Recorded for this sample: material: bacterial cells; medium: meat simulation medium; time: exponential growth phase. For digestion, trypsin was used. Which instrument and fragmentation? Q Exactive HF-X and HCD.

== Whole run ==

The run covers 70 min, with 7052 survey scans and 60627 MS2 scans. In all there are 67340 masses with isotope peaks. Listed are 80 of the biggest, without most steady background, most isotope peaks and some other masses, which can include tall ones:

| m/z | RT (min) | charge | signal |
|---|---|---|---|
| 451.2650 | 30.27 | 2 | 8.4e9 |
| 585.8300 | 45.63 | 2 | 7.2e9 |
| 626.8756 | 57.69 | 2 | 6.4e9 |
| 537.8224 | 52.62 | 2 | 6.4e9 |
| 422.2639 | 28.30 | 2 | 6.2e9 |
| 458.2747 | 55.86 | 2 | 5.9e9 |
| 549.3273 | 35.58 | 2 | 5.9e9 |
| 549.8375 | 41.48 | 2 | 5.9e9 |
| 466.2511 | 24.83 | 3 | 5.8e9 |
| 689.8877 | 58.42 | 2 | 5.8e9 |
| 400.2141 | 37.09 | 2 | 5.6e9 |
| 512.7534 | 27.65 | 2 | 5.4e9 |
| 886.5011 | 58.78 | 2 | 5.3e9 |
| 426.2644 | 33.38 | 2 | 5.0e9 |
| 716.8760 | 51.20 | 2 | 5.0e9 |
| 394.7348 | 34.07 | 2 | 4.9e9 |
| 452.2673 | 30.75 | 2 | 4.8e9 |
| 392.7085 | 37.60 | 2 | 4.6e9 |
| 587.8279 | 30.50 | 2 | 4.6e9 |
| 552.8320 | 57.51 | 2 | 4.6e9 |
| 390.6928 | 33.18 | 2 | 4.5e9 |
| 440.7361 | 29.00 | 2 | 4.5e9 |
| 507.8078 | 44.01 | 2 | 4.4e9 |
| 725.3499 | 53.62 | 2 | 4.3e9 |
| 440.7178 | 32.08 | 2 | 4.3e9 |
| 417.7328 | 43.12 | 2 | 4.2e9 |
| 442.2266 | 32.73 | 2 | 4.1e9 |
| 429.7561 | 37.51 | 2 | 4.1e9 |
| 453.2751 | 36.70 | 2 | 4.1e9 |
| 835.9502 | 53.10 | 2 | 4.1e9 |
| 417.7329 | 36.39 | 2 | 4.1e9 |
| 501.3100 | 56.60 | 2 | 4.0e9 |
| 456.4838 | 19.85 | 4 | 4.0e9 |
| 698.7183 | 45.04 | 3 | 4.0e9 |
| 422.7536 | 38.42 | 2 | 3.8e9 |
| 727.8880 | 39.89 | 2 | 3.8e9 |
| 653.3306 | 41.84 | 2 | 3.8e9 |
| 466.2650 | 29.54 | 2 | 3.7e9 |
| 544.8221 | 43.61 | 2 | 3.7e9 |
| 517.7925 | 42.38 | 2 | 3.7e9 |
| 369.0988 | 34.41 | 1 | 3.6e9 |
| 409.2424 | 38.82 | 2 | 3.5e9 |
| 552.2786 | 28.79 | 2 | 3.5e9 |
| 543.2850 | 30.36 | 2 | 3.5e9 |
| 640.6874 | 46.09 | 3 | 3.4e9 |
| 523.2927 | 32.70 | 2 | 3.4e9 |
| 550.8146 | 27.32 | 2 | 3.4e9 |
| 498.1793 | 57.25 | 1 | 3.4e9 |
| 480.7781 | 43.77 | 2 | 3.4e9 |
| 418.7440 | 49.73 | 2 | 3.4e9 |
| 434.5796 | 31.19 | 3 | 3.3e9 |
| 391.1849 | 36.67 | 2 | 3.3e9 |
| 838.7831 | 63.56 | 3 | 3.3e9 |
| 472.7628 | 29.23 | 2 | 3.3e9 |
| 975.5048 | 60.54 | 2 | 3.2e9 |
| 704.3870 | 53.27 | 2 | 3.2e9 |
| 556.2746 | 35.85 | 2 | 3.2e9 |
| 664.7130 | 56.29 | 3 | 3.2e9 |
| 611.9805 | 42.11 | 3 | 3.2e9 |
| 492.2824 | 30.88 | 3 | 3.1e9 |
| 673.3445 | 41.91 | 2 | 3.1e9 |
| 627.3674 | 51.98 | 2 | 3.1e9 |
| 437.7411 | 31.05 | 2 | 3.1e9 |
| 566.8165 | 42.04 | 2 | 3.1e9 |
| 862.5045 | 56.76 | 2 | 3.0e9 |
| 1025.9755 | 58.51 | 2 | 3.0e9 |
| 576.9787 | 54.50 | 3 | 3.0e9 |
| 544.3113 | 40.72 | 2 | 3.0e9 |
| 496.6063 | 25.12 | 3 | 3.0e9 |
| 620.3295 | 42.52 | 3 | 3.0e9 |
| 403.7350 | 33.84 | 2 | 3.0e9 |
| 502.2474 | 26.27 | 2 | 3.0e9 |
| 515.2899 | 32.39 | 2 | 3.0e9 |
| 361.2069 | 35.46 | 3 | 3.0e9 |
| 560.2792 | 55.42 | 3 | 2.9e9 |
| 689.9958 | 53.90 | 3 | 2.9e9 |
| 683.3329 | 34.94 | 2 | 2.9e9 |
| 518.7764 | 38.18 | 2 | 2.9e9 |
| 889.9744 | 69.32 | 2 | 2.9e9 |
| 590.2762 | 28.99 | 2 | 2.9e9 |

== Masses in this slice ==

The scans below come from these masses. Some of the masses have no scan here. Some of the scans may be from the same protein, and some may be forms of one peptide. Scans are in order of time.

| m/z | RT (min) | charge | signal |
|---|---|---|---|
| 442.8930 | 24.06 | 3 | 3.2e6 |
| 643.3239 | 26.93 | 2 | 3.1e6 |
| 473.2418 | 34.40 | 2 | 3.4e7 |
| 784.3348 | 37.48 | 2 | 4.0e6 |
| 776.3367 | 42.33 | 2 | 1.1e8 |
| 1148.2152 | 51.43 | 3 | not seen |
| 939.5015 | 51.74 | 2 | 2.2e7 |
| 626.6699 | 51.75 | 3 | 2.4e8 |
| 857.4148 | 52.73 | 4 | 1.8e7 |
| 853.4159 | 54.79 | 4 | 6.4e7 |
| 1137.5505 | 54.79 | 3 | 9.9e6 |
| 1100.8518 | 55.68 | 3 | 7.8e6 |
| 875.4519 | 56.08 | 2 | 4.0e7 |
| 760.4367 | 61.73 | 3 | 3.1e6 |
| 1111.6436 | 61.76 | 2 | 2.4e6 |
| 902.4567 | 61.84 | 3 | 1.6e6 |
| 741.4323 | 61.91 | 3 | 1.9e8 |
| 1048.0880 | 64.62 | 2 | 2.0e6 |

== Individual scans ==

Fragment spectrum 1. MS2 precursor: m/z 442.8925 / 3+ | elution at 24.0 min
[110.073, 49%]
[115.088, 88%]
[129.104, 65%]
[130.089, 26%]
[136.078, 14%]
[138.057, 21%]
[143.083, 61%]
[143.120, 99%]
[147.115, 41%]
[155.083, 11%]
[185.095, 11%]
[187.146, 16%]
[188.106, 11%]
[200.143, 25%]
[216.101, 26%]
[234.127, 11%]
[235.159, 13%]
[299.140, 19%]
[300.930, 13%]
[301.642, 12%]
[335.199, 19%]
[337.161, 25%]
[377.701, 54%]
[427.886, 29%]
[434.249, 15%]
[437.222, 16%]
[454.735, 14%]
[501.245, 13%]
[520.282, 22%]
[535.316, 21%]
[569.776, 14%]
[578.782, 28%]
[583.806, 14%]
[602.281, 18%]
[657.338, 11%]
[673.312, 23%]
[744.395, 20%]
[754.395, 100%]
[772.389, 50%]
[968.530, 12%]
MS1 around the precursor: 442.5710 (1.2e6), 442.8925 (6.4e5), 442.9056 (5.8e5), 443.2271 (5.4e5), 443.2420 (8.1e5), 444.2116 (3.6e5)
ID: (cam)-LHEMSHTVSTK, probability 0.85
Fragment ions: 147.115 y1 | 335.199 y3 | 535.316 y5 | 578.782 y10²⁺ | 437.222 b3 | 129.104 y1-H2O | 130.089 y1-NH3 | 501.245 y9-H2O²⁺ | 569.776 y10-H2O²⁺ | 143.120 a1 | 110.073 Imm-H

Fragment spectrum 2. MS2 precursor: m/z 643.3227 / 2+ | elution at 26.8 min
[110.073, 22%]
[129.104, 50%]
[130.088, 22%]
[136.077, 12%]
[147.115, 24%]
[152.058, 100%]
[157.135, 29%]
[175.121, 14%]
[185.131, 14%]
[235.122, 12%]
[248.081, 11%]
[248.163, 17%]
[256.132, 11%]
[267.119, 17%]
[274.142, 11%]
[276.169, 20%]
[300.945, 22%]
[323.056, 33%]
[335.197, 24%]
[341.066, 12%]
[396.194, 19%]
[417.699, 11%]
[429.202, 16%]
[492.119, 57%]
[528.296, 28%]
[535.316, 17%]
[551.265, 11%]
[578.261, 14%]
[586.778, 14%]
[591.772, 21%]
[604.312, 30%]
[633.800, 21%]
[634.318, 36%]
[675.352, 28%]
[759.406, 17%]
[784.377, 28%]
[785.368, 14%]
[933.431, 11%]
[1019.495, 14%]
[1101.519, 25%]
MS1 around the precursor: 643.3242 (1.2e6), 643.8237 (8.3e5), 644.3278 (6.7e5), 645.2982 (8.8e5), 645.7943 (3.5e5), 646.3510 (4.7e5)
Compared with scan 1, the neutral mass is about 41.02 Da lighter. Recurring here: scan 1's y1, y3 and y5.
ID: LHEM(ox)SHTVSTK, probability 0.50 or LH(ox)EMSHTVSTK, probability 0.45
Same sequence; the site is what is uncertain.
Fragment ions (best match): 147.115 y1 | 248.163 y2 | 335.197 y3 | 535.316 y5 | 759.406 y7 | 586.778 y10²⁺ | 129.104 y1-H2O | 130.088 y1-NH3 | 578.261 y10-NH3²⁺ | 933.431 b8-H2O | 634.318 parent-H2O²⁺ | 110.073 Imm-H

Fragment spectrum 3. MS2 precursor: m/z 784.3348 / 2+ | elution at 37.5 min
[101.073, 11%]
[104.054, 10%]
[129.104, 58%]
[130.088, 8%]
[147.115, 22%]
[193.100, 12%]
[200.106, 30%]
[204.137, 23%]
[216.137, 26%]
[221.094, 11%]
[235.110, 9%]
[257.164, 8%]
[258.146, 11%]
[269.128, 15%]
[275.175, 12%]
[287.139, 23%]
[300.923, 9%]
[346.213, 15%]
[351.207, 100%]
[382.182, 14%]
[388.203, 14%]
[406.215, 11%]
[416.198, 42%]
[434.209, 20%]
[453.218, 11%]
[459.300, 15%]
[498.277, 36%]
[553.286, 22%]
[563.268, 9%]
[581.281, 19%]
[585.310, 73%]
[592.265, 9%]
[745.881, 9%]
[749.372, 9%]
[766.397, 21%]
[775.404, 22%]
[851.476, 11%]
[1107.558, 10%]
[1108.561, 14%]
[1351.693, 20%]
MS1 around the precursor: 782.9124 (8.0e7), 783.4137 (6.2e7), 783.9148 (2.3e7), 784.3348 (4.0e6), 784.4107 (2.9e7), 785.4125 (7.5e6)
ID: GYMSQYM(ox)VTDNDK, probability 0.65 or GYM(ox)SQYMVTDNDK, probability 0.25
Same sequence; the site is what is uncertain.
Fragment ions (best match): 147.115 y1 | 592.265 y5 | 221.094 b2 | 129.104 y1-H2O | 130.088 y1-NH3 | 193.100 a2 | 104.054 Imm-M

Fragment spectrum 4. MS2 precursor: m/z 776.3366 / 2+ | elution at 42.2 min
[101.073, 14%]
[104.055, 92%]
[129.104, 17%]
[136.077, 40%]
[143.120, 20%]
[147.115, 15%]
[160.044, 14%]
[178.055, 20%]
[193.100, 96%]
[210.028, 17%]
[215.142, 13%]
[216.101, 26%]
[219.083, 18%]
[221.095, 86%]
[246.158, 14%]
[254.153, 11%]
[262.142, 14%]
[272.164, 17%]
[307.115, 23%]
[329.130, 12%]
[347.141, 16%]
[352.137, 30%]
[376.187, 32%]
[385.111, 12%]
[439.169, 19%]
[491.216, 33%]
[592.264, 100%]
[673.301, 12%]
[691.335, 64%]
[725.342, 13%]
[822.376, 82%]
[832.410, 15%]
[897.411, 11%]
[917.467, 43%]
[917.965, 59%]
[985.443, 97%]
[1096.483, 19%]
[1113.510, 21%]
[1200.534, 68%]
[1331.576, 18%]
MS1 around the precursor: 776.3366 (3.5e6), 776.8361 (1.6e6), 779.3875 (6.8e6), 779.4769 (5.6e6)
ID: GYMSQYMVTDNDK, probability 0.99
Fragment ions: 147.115 y1 | 262.142 y2 | 376.187 y3 | 491.216 y4 | 592.264 y5 | 691.335 y6 | 822.376 y7 | 985.443 y8 | 1113.510 y9 | 1200.534 y10 | 1331.576 y11 | 221.095 b2 | 352.137 b3 | 439.169 b4 | 129.104 y1-H2O | 1096.483 y9-NH3 | 193.100 a2 | 216.101 internal-SQ | 219.083 internal-MS | 329.130 internal-MSQ-H2O | 347.141 internal-MSQ | 101.073 Imm-Q | 104.055 Imm-M | 136.077 Imm-Y

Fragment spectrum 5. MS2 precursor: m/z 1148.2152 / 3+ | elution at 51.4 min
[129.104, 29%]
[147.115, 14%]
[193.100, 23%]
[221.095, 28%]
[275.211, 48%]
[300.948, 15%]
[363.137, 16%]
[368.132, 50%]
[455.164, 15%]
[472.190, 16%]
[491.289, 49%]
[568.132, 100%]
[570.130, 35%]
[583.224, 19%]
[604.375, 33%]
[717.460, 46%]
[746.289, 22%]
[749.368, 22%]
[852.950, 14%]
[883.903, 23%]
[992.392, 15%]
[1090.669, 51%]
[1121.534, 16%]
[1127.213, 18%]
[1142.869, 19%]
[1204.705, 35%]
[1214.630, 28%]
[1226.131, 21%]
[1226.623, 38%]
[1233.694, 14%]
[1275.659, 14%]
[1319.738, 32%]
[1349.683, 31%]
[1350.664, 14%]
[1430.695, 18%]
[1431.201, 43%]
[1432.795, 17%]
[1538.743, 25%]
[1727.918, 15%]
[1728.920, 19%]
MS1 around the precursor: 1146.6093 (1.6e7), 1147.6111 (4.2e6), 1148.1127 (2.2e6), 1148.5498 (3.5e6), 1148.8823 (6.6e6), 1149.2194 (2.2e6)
ID: GYM(ox)SQYM(ox)VTDNDKMEANLDNPYILITDKK, probability 0.99
Fragment ions: 147.115 y1 | 275.211 y2 | 491.289 y4 | 604.375 y5 | 717.460 y6 | 1090.669 y9 | 1204.705 y10 | 1319.738 y11 | 1226.131 y21²⁺ | 1275.659 y22²⁺ | 1430.695 y24²⁺ | 221.095 b2 | 368.132 b3 | 455.164 b4 | 583.224 b5 | 746.289 b6 | 992.392 b8 | 129.104 y1-H2O | 1728.920 y15-H2O | 193.100 a2 | 363.137 internal-M(ox)SQ | 1226.623 y21²⁺ 13C | 1431.201 y24²⁺ 13C

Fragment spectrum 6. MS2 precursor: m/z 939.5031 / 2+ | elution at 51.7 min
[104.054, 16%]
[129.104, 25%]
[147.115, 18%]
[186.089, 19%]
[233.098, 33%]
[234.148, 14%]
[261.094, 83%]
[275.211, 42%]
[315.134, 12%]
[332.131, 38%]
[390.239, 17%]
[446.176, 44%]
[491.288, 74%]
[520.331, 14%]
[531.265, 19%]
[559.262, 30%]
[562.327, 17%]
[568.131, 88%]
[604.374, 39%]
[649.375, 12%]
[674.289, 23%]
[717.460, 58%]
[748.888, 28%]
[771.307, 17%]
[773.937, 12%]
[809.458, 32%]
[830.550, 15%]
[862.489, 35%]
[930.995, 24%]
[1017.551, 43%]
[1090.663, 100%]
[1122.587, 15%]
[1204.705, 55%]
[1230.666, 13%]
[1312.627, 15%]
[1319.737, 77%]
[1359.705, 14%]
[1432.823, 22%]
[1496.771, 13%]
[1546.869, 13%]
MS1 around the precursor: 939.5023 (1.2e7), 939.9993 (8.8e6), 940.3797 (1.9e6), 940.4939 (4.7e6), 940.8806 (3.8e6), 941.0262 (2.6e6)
Against scan 5, this peptide measures about 1564.63 Da lighter. Recurring here: scan 5's y1, y2, y4, y5, y6, y9, y10 and y11.
ID: MEANLDNPYILITDKK, probability 0.99
Fragment ions: 147.115 y1 | 275.211 y2 | 390.239 y3 | 491.288 y4 | 604.374 y5 | 717.460 y6 | 830.550 y7 | 1090.663 y9 | 1204.705 y10 | 1319.737 y11 | 1432.823 y12 | 1546.869 y13 | 773.937 y13²⁺ | 809.458 y14²⁺ | 261.094 b2 | 332.131 b3 | 446.176 b4 | 559.262 b5 | 674.289 b6 | 129.104 y1-H2O | 771.307 b7-NH3 | 233.098 a2 | 531.265 a5 | 930.995 parent-NH3²⁺ | 186.089 internal-AN | 315.134 internal-EAN | 104.054 Imm-M

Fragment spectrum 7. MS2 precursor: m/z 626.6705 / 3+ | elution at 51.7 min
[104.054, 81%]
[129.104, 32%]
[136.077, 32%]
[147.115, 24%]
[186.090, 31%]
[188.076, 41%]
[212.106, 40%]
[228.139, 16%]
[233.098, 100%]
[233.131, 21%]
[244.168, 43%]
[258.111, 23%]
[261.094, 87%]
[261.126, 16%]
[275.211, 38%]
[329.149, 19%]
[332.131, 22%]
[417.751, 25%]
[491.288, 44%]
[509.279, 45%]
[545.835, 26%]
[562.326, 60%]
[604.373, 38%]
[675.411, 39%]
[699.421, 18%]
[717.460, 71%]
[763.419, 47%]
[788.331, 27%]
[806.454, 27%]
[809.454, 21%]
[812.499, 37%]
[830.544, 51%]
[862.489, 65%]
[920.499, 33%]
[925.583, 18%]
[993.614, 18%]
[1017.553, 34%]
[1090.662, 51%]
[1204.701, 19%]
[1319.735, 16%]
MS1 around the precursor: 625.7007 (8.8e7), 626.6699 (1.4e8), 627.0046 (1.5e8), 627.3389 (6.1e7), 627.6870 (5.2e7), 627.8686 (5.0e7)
The same neutral mass as scan 6, at another charge and at about the same time. The peaks in common include that scan's y4, y5, y6, y7, y9, y10, y11 and y14²⁺.
ID: MEANLDNPYILITDKK, probability 0.99
Fragment ions: 147.115 y1 | 275.211 y2 | 491.288 y4 | 604.373 y5 | 717.460 y6 | 830.544 y7 | 993.614 y8 | 1090.662 y9 | 545.835 y9²⁺ | 1204.701 y10 | 1319.735 y11 | 809.454 y14²⁺ | 261.094 b2 | 332.131 b3 | 788.331 b7 | 129.104 y1-H2O | 233.098 a2 | 186.090 internal-AN | 212.106 internal-NP | 228.139 internal-NL | 233.131 internal-PY-CO | 261.126 internal-PY | 104.054 Imm-M | 136.077 Imm-Y
Probably co-isolated: VGIIHENVPNMISQISK [z=3] - 562.326 y5 | 675.411 y6 | 763.419 b7 | 806.454 y7 | 862.489 b8 | 920.499 y8 | 1017.553 y9

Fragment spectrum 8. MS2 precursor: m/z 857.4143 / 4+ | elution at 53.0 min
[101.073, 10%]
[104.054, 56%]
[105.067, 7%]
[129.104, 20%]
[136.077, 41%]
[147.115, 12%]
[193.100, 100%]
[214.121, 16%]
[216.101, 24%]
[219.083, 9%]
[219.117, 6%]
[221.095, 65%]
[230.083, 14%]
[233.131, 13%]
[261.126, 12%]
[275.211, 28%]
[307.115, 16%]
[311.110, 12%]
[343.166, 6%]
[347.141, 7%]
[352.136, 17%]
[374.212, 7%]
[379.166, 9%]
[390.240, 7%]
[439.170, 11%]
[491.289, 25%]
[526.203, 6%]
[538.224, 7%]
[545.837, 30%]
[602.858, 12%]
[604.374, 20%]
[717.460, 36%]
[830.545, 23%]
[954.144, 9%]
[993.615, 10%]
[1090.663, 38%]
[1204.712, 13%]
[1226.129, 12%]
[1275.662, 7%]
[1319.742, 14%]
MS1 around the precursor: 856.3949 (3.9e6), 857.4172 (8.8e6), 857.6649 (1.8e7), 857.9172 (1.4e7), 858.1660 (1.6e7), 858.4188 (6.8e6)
Against scan 5, the neutral mass is about 16.00 Da lighter. The peaks in common include that scan's y4, y5, y6, y9, y10, y11, y21²⁺ and y22²⁺. Moved by the same mass: that scan's b3 to 352.136, b4 to 439.170.
ID: GYMSQYM(ox)VTDNDKMEANLDNPYILITDKK, probability 0.90 or GYMSQYMVTDNDKM(ox)EANLDNPYILITDKK, probability 0.05
Same sequence; the site is what is uncertain.
Fragment ions (best match): 147.115 y1 | 275.211 y2 | 390.240 y3 | 491.289 y4 | 604.374 y5 | 717.460 y6 | 830.545 y7 | 993.615 y8 | 1090.663 y9 | 545.837 y9²⁺ | 1204.712 y10 | 602.858 y10²⁺ | 1319.742 y11 | 1226.129 y21²⁺ | 1275.662 y22²⁺ | 954.144 y24³⁺ | 221.095 b2 | 352.136 b3 | 439.170 b4 | 129.104 y1-H2O | 193.100 a2 | 216.101 internal-SQ | 219.083 internal-MS | 233.131 internal-PY-CO | 261.126 internal-PY | 311.110 internal-YM(ox) | 343.166 internal-NLD | 347.141 internal-MSQ | 374.212 internal-PYI | 379.166 internal-SQY | 526.203 internal-SQYM(ox) | 101.073 Imm-Q | 104.054 Imm-M | 136.077 Imm-Y

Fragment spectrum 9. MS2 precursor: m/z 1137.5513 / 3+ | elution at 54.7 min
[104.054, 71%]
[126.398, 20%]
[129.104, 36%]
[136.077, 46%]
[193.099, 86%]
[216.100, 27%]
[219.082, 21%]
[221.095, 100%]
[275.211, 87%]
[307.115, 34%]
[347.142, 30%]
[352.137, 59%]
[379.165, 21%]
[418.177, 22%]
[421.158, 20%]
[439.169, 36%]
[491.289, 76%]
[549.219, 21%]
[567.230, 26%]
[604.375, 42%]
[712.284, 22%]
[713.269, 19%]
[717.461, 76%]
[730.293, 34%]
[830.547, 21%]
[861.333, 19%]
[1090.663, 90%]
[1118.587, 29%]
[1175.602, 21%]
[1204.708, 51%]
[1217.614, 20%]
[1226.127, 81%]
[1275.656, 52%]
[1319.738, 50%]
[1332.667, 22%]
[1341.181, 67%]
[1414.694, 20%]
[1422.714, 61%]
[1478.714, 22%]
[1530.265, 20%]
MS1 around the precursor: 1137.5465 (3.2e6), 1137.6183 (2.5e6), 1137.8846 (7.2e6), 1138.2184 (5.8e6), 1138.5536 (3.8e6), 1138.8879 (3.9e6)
Compared with scan 8, the neutral mass is about 16.00 Da lighter. Recurring here: scan 8's y5, y6, y7, y9, y10, y11, y21²⁺ and y22²⁺.
ID: GYMSQYMVTDNDKMEANLDNPYILITDKK, probability 0.99
Fragment ions: 275.211 y2 | 491.289 y4 | 604.375 y5 | 717.461 y6 | 830.547 y7 | 1090.663 y9 | 1204.708 y10 | 1319.738 y11 | 1175.602 y20²⁺ | 1226.127 y21²⁺ | 1275.656 y22²⁺ | 1341.181 y23²⁺ | 1422.714 y24²⁺ | 1530.265 y26²⁺ | 221.095 b2 | 352.137 b3 | 439.169 b4 | 567.230 b5 | 730.293 b6 | 861.333 b7 | 129.104 y1-H2O | 1217.614 y21-NH3²⁺ | 1332.667 y23-NH3²⁺ | 421.158 b4-H2O | 549.219 b5-H2O | 712.284 b6-H2O | 713.269 b6-NH3 | 193.099 a2 | 216.100 internal-SQ | 219.082 internal-MS | 347.142 internal-MSQ | 379.165 internal-SQY | 104.054 Imm-M | 136.077 Imm-Y

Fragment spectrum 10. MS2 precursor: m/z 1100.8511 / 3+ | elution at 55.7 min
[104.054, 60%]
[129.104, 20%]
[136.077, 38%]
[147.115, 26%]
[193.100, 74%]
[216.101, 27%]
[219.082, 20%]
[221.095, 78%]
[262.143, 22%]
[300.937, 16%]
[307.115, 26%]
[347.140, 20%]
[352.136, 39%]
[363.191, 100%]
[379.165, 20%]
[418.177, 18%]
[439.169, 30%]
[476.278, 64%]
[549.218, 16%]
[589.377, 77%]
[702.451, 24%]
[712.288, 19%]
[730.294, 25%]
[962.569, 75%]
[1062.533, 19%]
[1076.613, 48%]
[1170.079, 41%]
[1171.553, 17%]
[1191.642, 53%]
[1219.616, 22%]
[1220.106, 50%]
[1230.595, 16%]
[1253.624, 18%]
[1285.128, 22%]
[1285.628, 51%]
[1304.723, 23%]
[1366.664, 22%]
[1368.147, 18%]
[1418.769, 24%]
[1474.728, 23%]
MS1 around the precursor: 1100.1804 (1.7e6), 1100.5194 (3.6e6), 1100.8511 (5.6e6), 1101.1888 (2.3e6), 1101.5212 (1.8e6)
ID: GYMSQYMVTDNDKM(ox)EANLDNPYILITDK via the M+2 peak, probability 0.98
Fragment ions: 147.115 y1 | 262.143 y2 | 363.191 y3 | 476.278 y4 | 702.451 y6 | 962.569 y8 | 1076.613 y9 | 1191.642 y10 | 1304.723 y11 | 1418.769 y12 | 1170.079 y20²⁺ | 1219.616 y21²⁺ | 1285.128 y22²⁺ | 1366.664 y23²⁺ | 221.095 b2 | 352.136 b3 | 439.169 b4 | 730.294 b6 | 129.104 y1-H2O | 549.218 b5-H2O | 712.288 b6-H2O | 193.100 a2 | 216.101 internal-SQ | 219.082 internal-MS | 347.140 internal-MSQ | 379.165 internal-SQY | 104.054 Imm-M | 136.077 Imm-Y | 1285.628 y22²⁺ 13C

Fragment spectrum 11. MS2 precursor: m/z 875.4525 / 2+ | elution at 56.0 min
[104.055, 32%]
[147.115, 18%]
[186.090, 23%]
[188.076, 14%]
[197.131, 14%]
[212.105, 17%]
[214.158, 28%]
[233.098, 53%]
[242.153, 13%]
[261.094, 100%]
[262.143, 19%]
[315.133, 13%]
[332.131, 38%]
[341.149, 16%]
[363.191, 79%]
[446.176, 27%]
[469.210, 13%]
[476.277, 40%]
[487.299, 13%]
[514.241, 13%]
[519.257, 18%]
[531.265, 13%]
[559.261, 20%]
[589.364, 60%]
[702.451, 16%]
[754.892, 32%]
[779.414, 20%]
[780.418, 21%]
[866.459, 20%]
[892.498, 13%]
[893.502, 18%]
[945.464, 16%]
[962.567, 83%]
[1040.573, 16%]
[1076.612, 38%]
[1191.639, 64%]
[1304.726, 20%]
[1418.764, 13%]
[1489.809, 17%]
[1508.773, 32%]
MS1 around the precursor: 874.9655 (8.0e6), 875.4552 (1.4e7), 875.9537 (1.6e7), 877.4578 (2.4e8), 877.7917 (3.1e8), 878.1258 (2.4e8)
Compared with scan 7, this peptide measures about 128.10 Da lighter. Recurring here: scan 7's b2, b3 and y1. Moved by the same mass: scan 7's y4 to 363.191 (y3 here), y5 to 476.277 (y4 here), y6 to 589.364 (y5 here), y7 to 702.451 (y6 here), y9 to 962.567 (y8 here).
ID: MEANLDNPYILITDK, probability 0.99
Fragment ions: 147.115 y1 | 262.143 y2 | 363.191 y3 | 476.277 y4 | 589.364 y5 | 702.451 y6 | 962.567 y8 | 1076.612 y9 | 1191.639 y10 | 1304.726 y11 | 1418.764 y12 | 1489.809 y13 | 261.094 b2 | 332.131 b3 | 446.176 b4 | 559.261 b5 | 233.098 a2 | 531.265 a5 | 186.090 internal-AN | 212.105 internal-NP | 315.133 internal-EAN | 487.299 internal-PYIL | 104.055 Imm-M

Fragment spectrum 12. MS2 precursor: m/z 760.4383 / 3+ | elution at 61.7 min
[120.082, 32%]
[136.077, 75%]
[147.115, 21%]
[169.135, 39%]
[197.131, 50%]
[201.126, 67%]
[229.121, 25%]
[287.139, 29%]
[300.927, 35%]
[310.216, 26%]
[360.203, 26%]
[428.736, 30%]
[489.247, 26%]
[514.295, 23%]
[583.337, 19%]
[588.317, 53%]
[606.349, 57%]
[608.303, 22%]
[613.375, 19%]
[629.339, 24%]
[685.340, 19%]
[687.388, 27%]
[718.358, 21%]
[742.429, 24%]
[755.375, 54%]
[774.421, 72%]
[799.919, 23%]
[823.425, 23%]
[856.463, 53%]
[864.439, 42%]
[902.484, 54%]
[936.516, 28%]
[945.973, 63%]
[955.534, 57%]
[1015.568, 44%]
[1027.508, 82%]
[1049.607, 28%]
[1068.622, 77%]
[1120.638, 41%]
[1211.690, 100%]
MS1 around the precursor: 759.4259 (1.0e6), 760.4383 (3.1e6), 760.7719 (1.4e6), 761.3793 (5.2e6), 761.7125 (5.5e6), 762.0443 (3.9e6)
ID: (cam)-KISNIQDVLPVLQSVVEQGR, probability 0.35 or K(cam)ISNIQDVLPVLQSVVEQGR, probability 0.25
Same sequence; the site is what is uncertain.
Fragment ions (best match): 360.203 y3 | 489.247 y4 | 588.317 y5 | 687.388 y6 | 774.421 y7 | 902.484 y8 | 1015.568 y9 | 1211.690 y11 | 606.349 y11²⁺ | 613.375 b5 | 856.463 b7 | 428.736 b7²⁺ | 955.534 b8 | 1068.622 b9 | 583.337 b10²⁺ | 169.135 internal-PV-CO | 197.131 internal-PV | 201.126 internal-IS | 229.121 internal-VE | 310.216 internal-VLP

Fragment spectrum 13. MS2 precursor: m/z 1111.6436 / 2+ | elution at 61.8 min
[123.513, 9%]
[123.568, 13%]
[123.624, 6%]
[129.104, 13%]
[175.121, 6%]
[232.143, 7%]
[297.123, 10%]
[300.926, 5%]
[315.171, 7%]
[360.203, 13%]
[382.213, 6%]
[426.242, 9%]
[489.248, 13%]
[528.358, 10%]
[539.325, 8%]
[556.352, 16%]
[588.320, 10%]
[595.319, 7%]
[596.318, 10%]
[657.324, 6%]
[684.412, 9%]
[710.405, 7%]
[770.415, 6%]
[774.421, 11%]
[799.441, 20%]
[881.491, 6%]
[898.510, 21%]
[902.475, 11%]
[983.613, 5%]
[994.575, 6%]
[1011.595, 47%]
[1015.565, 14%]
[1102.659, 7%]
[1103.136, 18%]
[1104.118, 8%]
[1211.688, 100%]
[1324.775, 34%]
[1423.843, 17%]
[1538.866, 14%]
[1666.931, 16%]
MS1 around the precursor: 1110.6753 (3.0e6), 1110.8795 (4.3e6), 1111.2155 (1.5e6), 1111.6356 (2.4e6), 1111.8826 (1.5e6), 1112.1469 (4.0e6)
ID: KISNIQDVLPVLQSVVEQGR, probability 0.99
Fragment ions: 175.121 y1 | 232.143 y2 | 360.203 y3 | 489.248 y4 | 588.320 y5 | 774.421 y7 | 902.475 y8 | 1015.565 y9 | 1211.688 y11 | 1324.775 y12 | 1423.843 y13 | 1538.866 y14 | 1666.931 y15 | 556.352 b5 | 684.412 b6 | 799.441 b7 | 898.510 b8 | 1011.595 b9 | 426.242 b4-NH3 | 539.325 b5-NH3 | 881.491 b8-NH3 | 994.575 b9-NH3 | 528.358 a5 | 1103.136 parent-NH3²⁺ | 315.171 internal-ISN

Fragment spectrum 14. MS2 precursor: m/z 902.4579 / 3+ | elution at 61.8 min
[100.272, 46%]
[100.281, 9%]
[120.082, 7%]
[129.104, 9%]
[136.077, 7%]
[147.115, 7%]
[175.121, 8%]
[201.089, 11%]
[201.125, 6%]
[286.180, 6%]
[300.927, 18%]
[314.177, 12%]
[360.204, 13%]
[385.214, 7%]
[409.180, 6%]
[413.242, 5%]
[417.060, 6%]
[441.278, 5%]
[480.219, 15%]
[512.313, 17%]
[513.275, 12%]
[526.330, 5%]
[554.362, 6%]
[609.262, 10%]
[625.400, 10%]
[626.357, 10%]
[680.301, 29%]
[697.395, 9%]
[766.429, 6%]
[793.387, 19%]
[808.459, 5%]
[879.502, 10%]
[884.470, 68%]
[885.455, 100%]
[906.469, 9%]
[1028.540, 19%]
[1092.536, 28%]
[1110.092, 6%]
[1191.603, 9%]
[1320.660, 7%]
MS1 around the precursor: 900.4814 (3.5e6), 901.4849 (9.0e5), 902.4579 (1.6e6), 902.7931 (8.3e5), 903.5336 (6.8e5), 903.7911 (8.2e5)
ID: AEIAQIASISASNEEVGELIAEAM(ox)DK, probability 0.99
Fragment ions: 147.115 y1 | 409.180 y3 | 480.219 y4 | 609.262 y5 | 680.301 y6 | 793.387 y7 | 906.469 y8 | 1092.536 y10 | 1191.603 y11 | 1320.660 y12 | 201.089 b2 | 314.177 b3 | 385.214 b4 | 513.275 b5 | 626.357 b6 | 697.395 b7 | 129.104 y1-H2O | 1028.540 y10-CH4SO | 879.502 b9-H2O | 286.180 a3 | 413.242 internal-GELI

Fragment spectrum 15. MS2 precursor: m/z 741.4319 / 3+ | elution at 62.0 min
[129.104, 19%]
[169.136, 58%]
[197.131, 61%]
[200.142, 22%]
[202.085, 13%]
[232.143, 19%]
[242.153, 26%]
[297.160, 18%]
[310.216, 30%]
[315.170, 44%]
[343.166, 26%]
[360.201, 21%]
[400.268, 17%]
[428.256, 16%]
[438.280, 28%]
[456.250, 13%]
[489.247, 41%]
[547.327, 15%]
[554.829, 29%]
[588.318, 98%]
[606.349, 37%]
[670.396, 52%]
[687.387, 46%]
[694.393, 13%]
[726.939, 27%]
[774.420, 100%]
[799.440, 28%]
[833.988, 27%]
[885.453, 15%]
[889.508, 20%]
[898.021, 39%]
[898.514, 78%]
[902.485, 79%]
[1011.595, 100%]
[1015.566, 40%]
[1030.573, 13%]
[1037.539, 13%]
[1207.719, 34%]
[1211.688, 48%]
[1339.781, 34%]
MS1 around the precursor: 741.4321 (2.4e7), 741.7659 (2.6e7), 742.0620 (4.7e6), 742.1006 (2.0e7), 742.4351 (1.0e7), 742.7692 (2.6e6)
The same neutral mass as scan 13, in a different charge state and at about the same time. Shared peaks include scan 13's y2, y3, y4, y5, y7, y8, y9 and y11.
ID: KISNIQDVLPVLQSVVEQGR, probability 0.99
Fragment ions: 232.143 y2 | 360.201 y3 | 489.247 y4 | 588.318 y5 | 687.387 y6 | 774.420 y7 | 902.485 y8 | 1015.566 y9 | 1211.688 y11 | 606.349 y11²⁺ | 799.440 b7 | 898.514 b8 | 1011.595 b9 | 554.829 b10²⁺ | 1207.719 b11 | 885.453 y8-NH3 | 169.136 internal-PV-CO | 197.131 internal-PV | 202.085 internal-SN | 242.153 internal-IQ | 297.160 internal-ISN-H2O | 310.216 internal-VLP | 315.170 internal-ISN | 343.166 internal-QDV | 428.256 internal-ISNI | 438.280 internal-PVLQ | 456.250 internal-IQDV

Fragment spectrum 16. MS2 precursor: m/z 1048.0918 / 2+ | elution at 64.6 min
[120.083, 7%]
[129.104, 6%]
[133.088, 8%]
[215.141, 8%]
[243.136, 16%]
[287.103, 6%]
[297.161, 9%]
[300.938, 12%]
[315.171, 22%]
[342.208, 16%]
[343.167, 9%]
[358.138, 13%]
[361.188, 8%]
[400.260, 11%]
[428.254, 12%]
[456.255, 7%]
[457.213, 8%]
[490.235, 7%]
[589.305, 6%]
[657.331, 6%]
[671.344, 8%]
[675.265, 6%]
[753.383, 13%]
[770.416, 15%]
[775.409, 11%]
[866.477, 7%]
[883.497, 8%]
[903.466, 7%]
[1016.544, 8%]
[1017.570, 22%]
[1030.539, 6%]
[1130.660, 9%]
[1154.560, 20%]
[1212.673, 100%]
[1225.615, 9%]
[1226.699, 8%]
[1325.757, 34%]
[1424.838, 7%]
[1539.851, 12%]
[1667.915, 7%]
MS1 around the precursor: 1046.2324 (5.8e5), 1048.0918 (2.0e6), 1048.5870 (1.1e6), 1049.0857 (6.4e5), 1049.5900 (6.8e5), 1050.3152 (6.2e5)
ID: ISNIQDVLPVLQSVVEQ(deam)GR, probability 0.95
Fragment ions: 361.188 y3 | 490.235 y4 | 589.305 y5 | 775.409 y7 | 903.466 y8 | 1016.544 y9 | 1212.673 y11 | 1325.757 y12 | 1424.838 y13 | 1539.851 y14 | 1667.915 y15 | 315.171 b3 | 428.254 b4 | 671.344 b6 | 770.416 b7 | 883.497 b8 | 297.161 b3-H2O | 753.383 b7-NH3 | 866.477 b8-NH3 | 400.260 a4 | 343.167 internal-QDV

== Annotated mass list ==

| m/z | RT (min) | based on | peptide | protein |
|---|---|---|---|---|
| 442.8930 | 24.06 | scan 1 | (cam)-LHEMSHTVSTK | groL |
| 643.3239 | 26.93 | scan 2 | LHEM(ox)SHTVSTK (site uncertain) | groL |
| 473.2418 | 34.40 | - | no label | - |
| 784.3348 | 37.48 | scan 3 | GYMSQYM(ox)VTDNDK (site uncertain) | groL |
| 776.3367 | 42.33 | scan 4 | GYMSQYMVTDNDK | groL |
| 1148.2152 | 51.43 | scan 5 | GYM(ox)SQYM(ox)VTDNDKMEANLDNPYILITDKK | groL |
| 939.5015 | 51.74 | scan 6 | MEANLDNPYILITDKK | groL |
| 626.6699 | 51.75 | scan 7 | MEANLDNPYILITDKK | groL |
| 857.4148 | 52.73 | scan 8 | GYMSQYM(ox)VTDNDKMEANLDNPYILITDKK (site uncertain) | groL |
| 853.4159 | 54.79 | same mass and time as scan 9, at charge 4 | GYMSQYMVTDNDKMEANLDNPYILITDKK | groL |
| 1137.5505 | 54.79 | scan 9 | GYMSQYMVTDNDKMEANLDNPYILITDKK | groL |
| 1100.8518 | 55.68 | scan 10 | GYMSQYMVTDNDKM(ox)EANLDNPYILITDK via the M+2 peak | groL |
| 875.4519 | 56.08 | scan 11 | MEANLDNPYILITDK | groL |
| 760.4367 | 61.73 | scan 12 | (cam)-KISNIQDVLPVLQSVVEQGR (only a guess) | groL, if the peptide is right |
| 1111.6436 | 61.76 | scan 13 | KISNIQDVLPVLQSVVEQGR | groL |
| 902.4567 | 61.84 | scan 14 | AEIAQIASISASNEEVGELIAEAM(ox)DK | groL |
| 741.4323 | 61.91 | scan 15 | KISNIQDVLPVLQSVVEQGR | groL |
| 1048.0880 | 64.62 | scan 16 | ISNIQDVLPVLQSVVEQ(deam)GR | groL |

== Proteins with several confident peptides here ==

- Scans 1, 2, 3, 4, 5, 6, 7, 8, 9, 10, 11, 13, 14, 15 and 16: 9 peptides of Chaperonin GroEL (groL, A0AB35G257). These scans cover residues 130-166 and 196-243 of its 539 residues. Scan 12 may belong here too.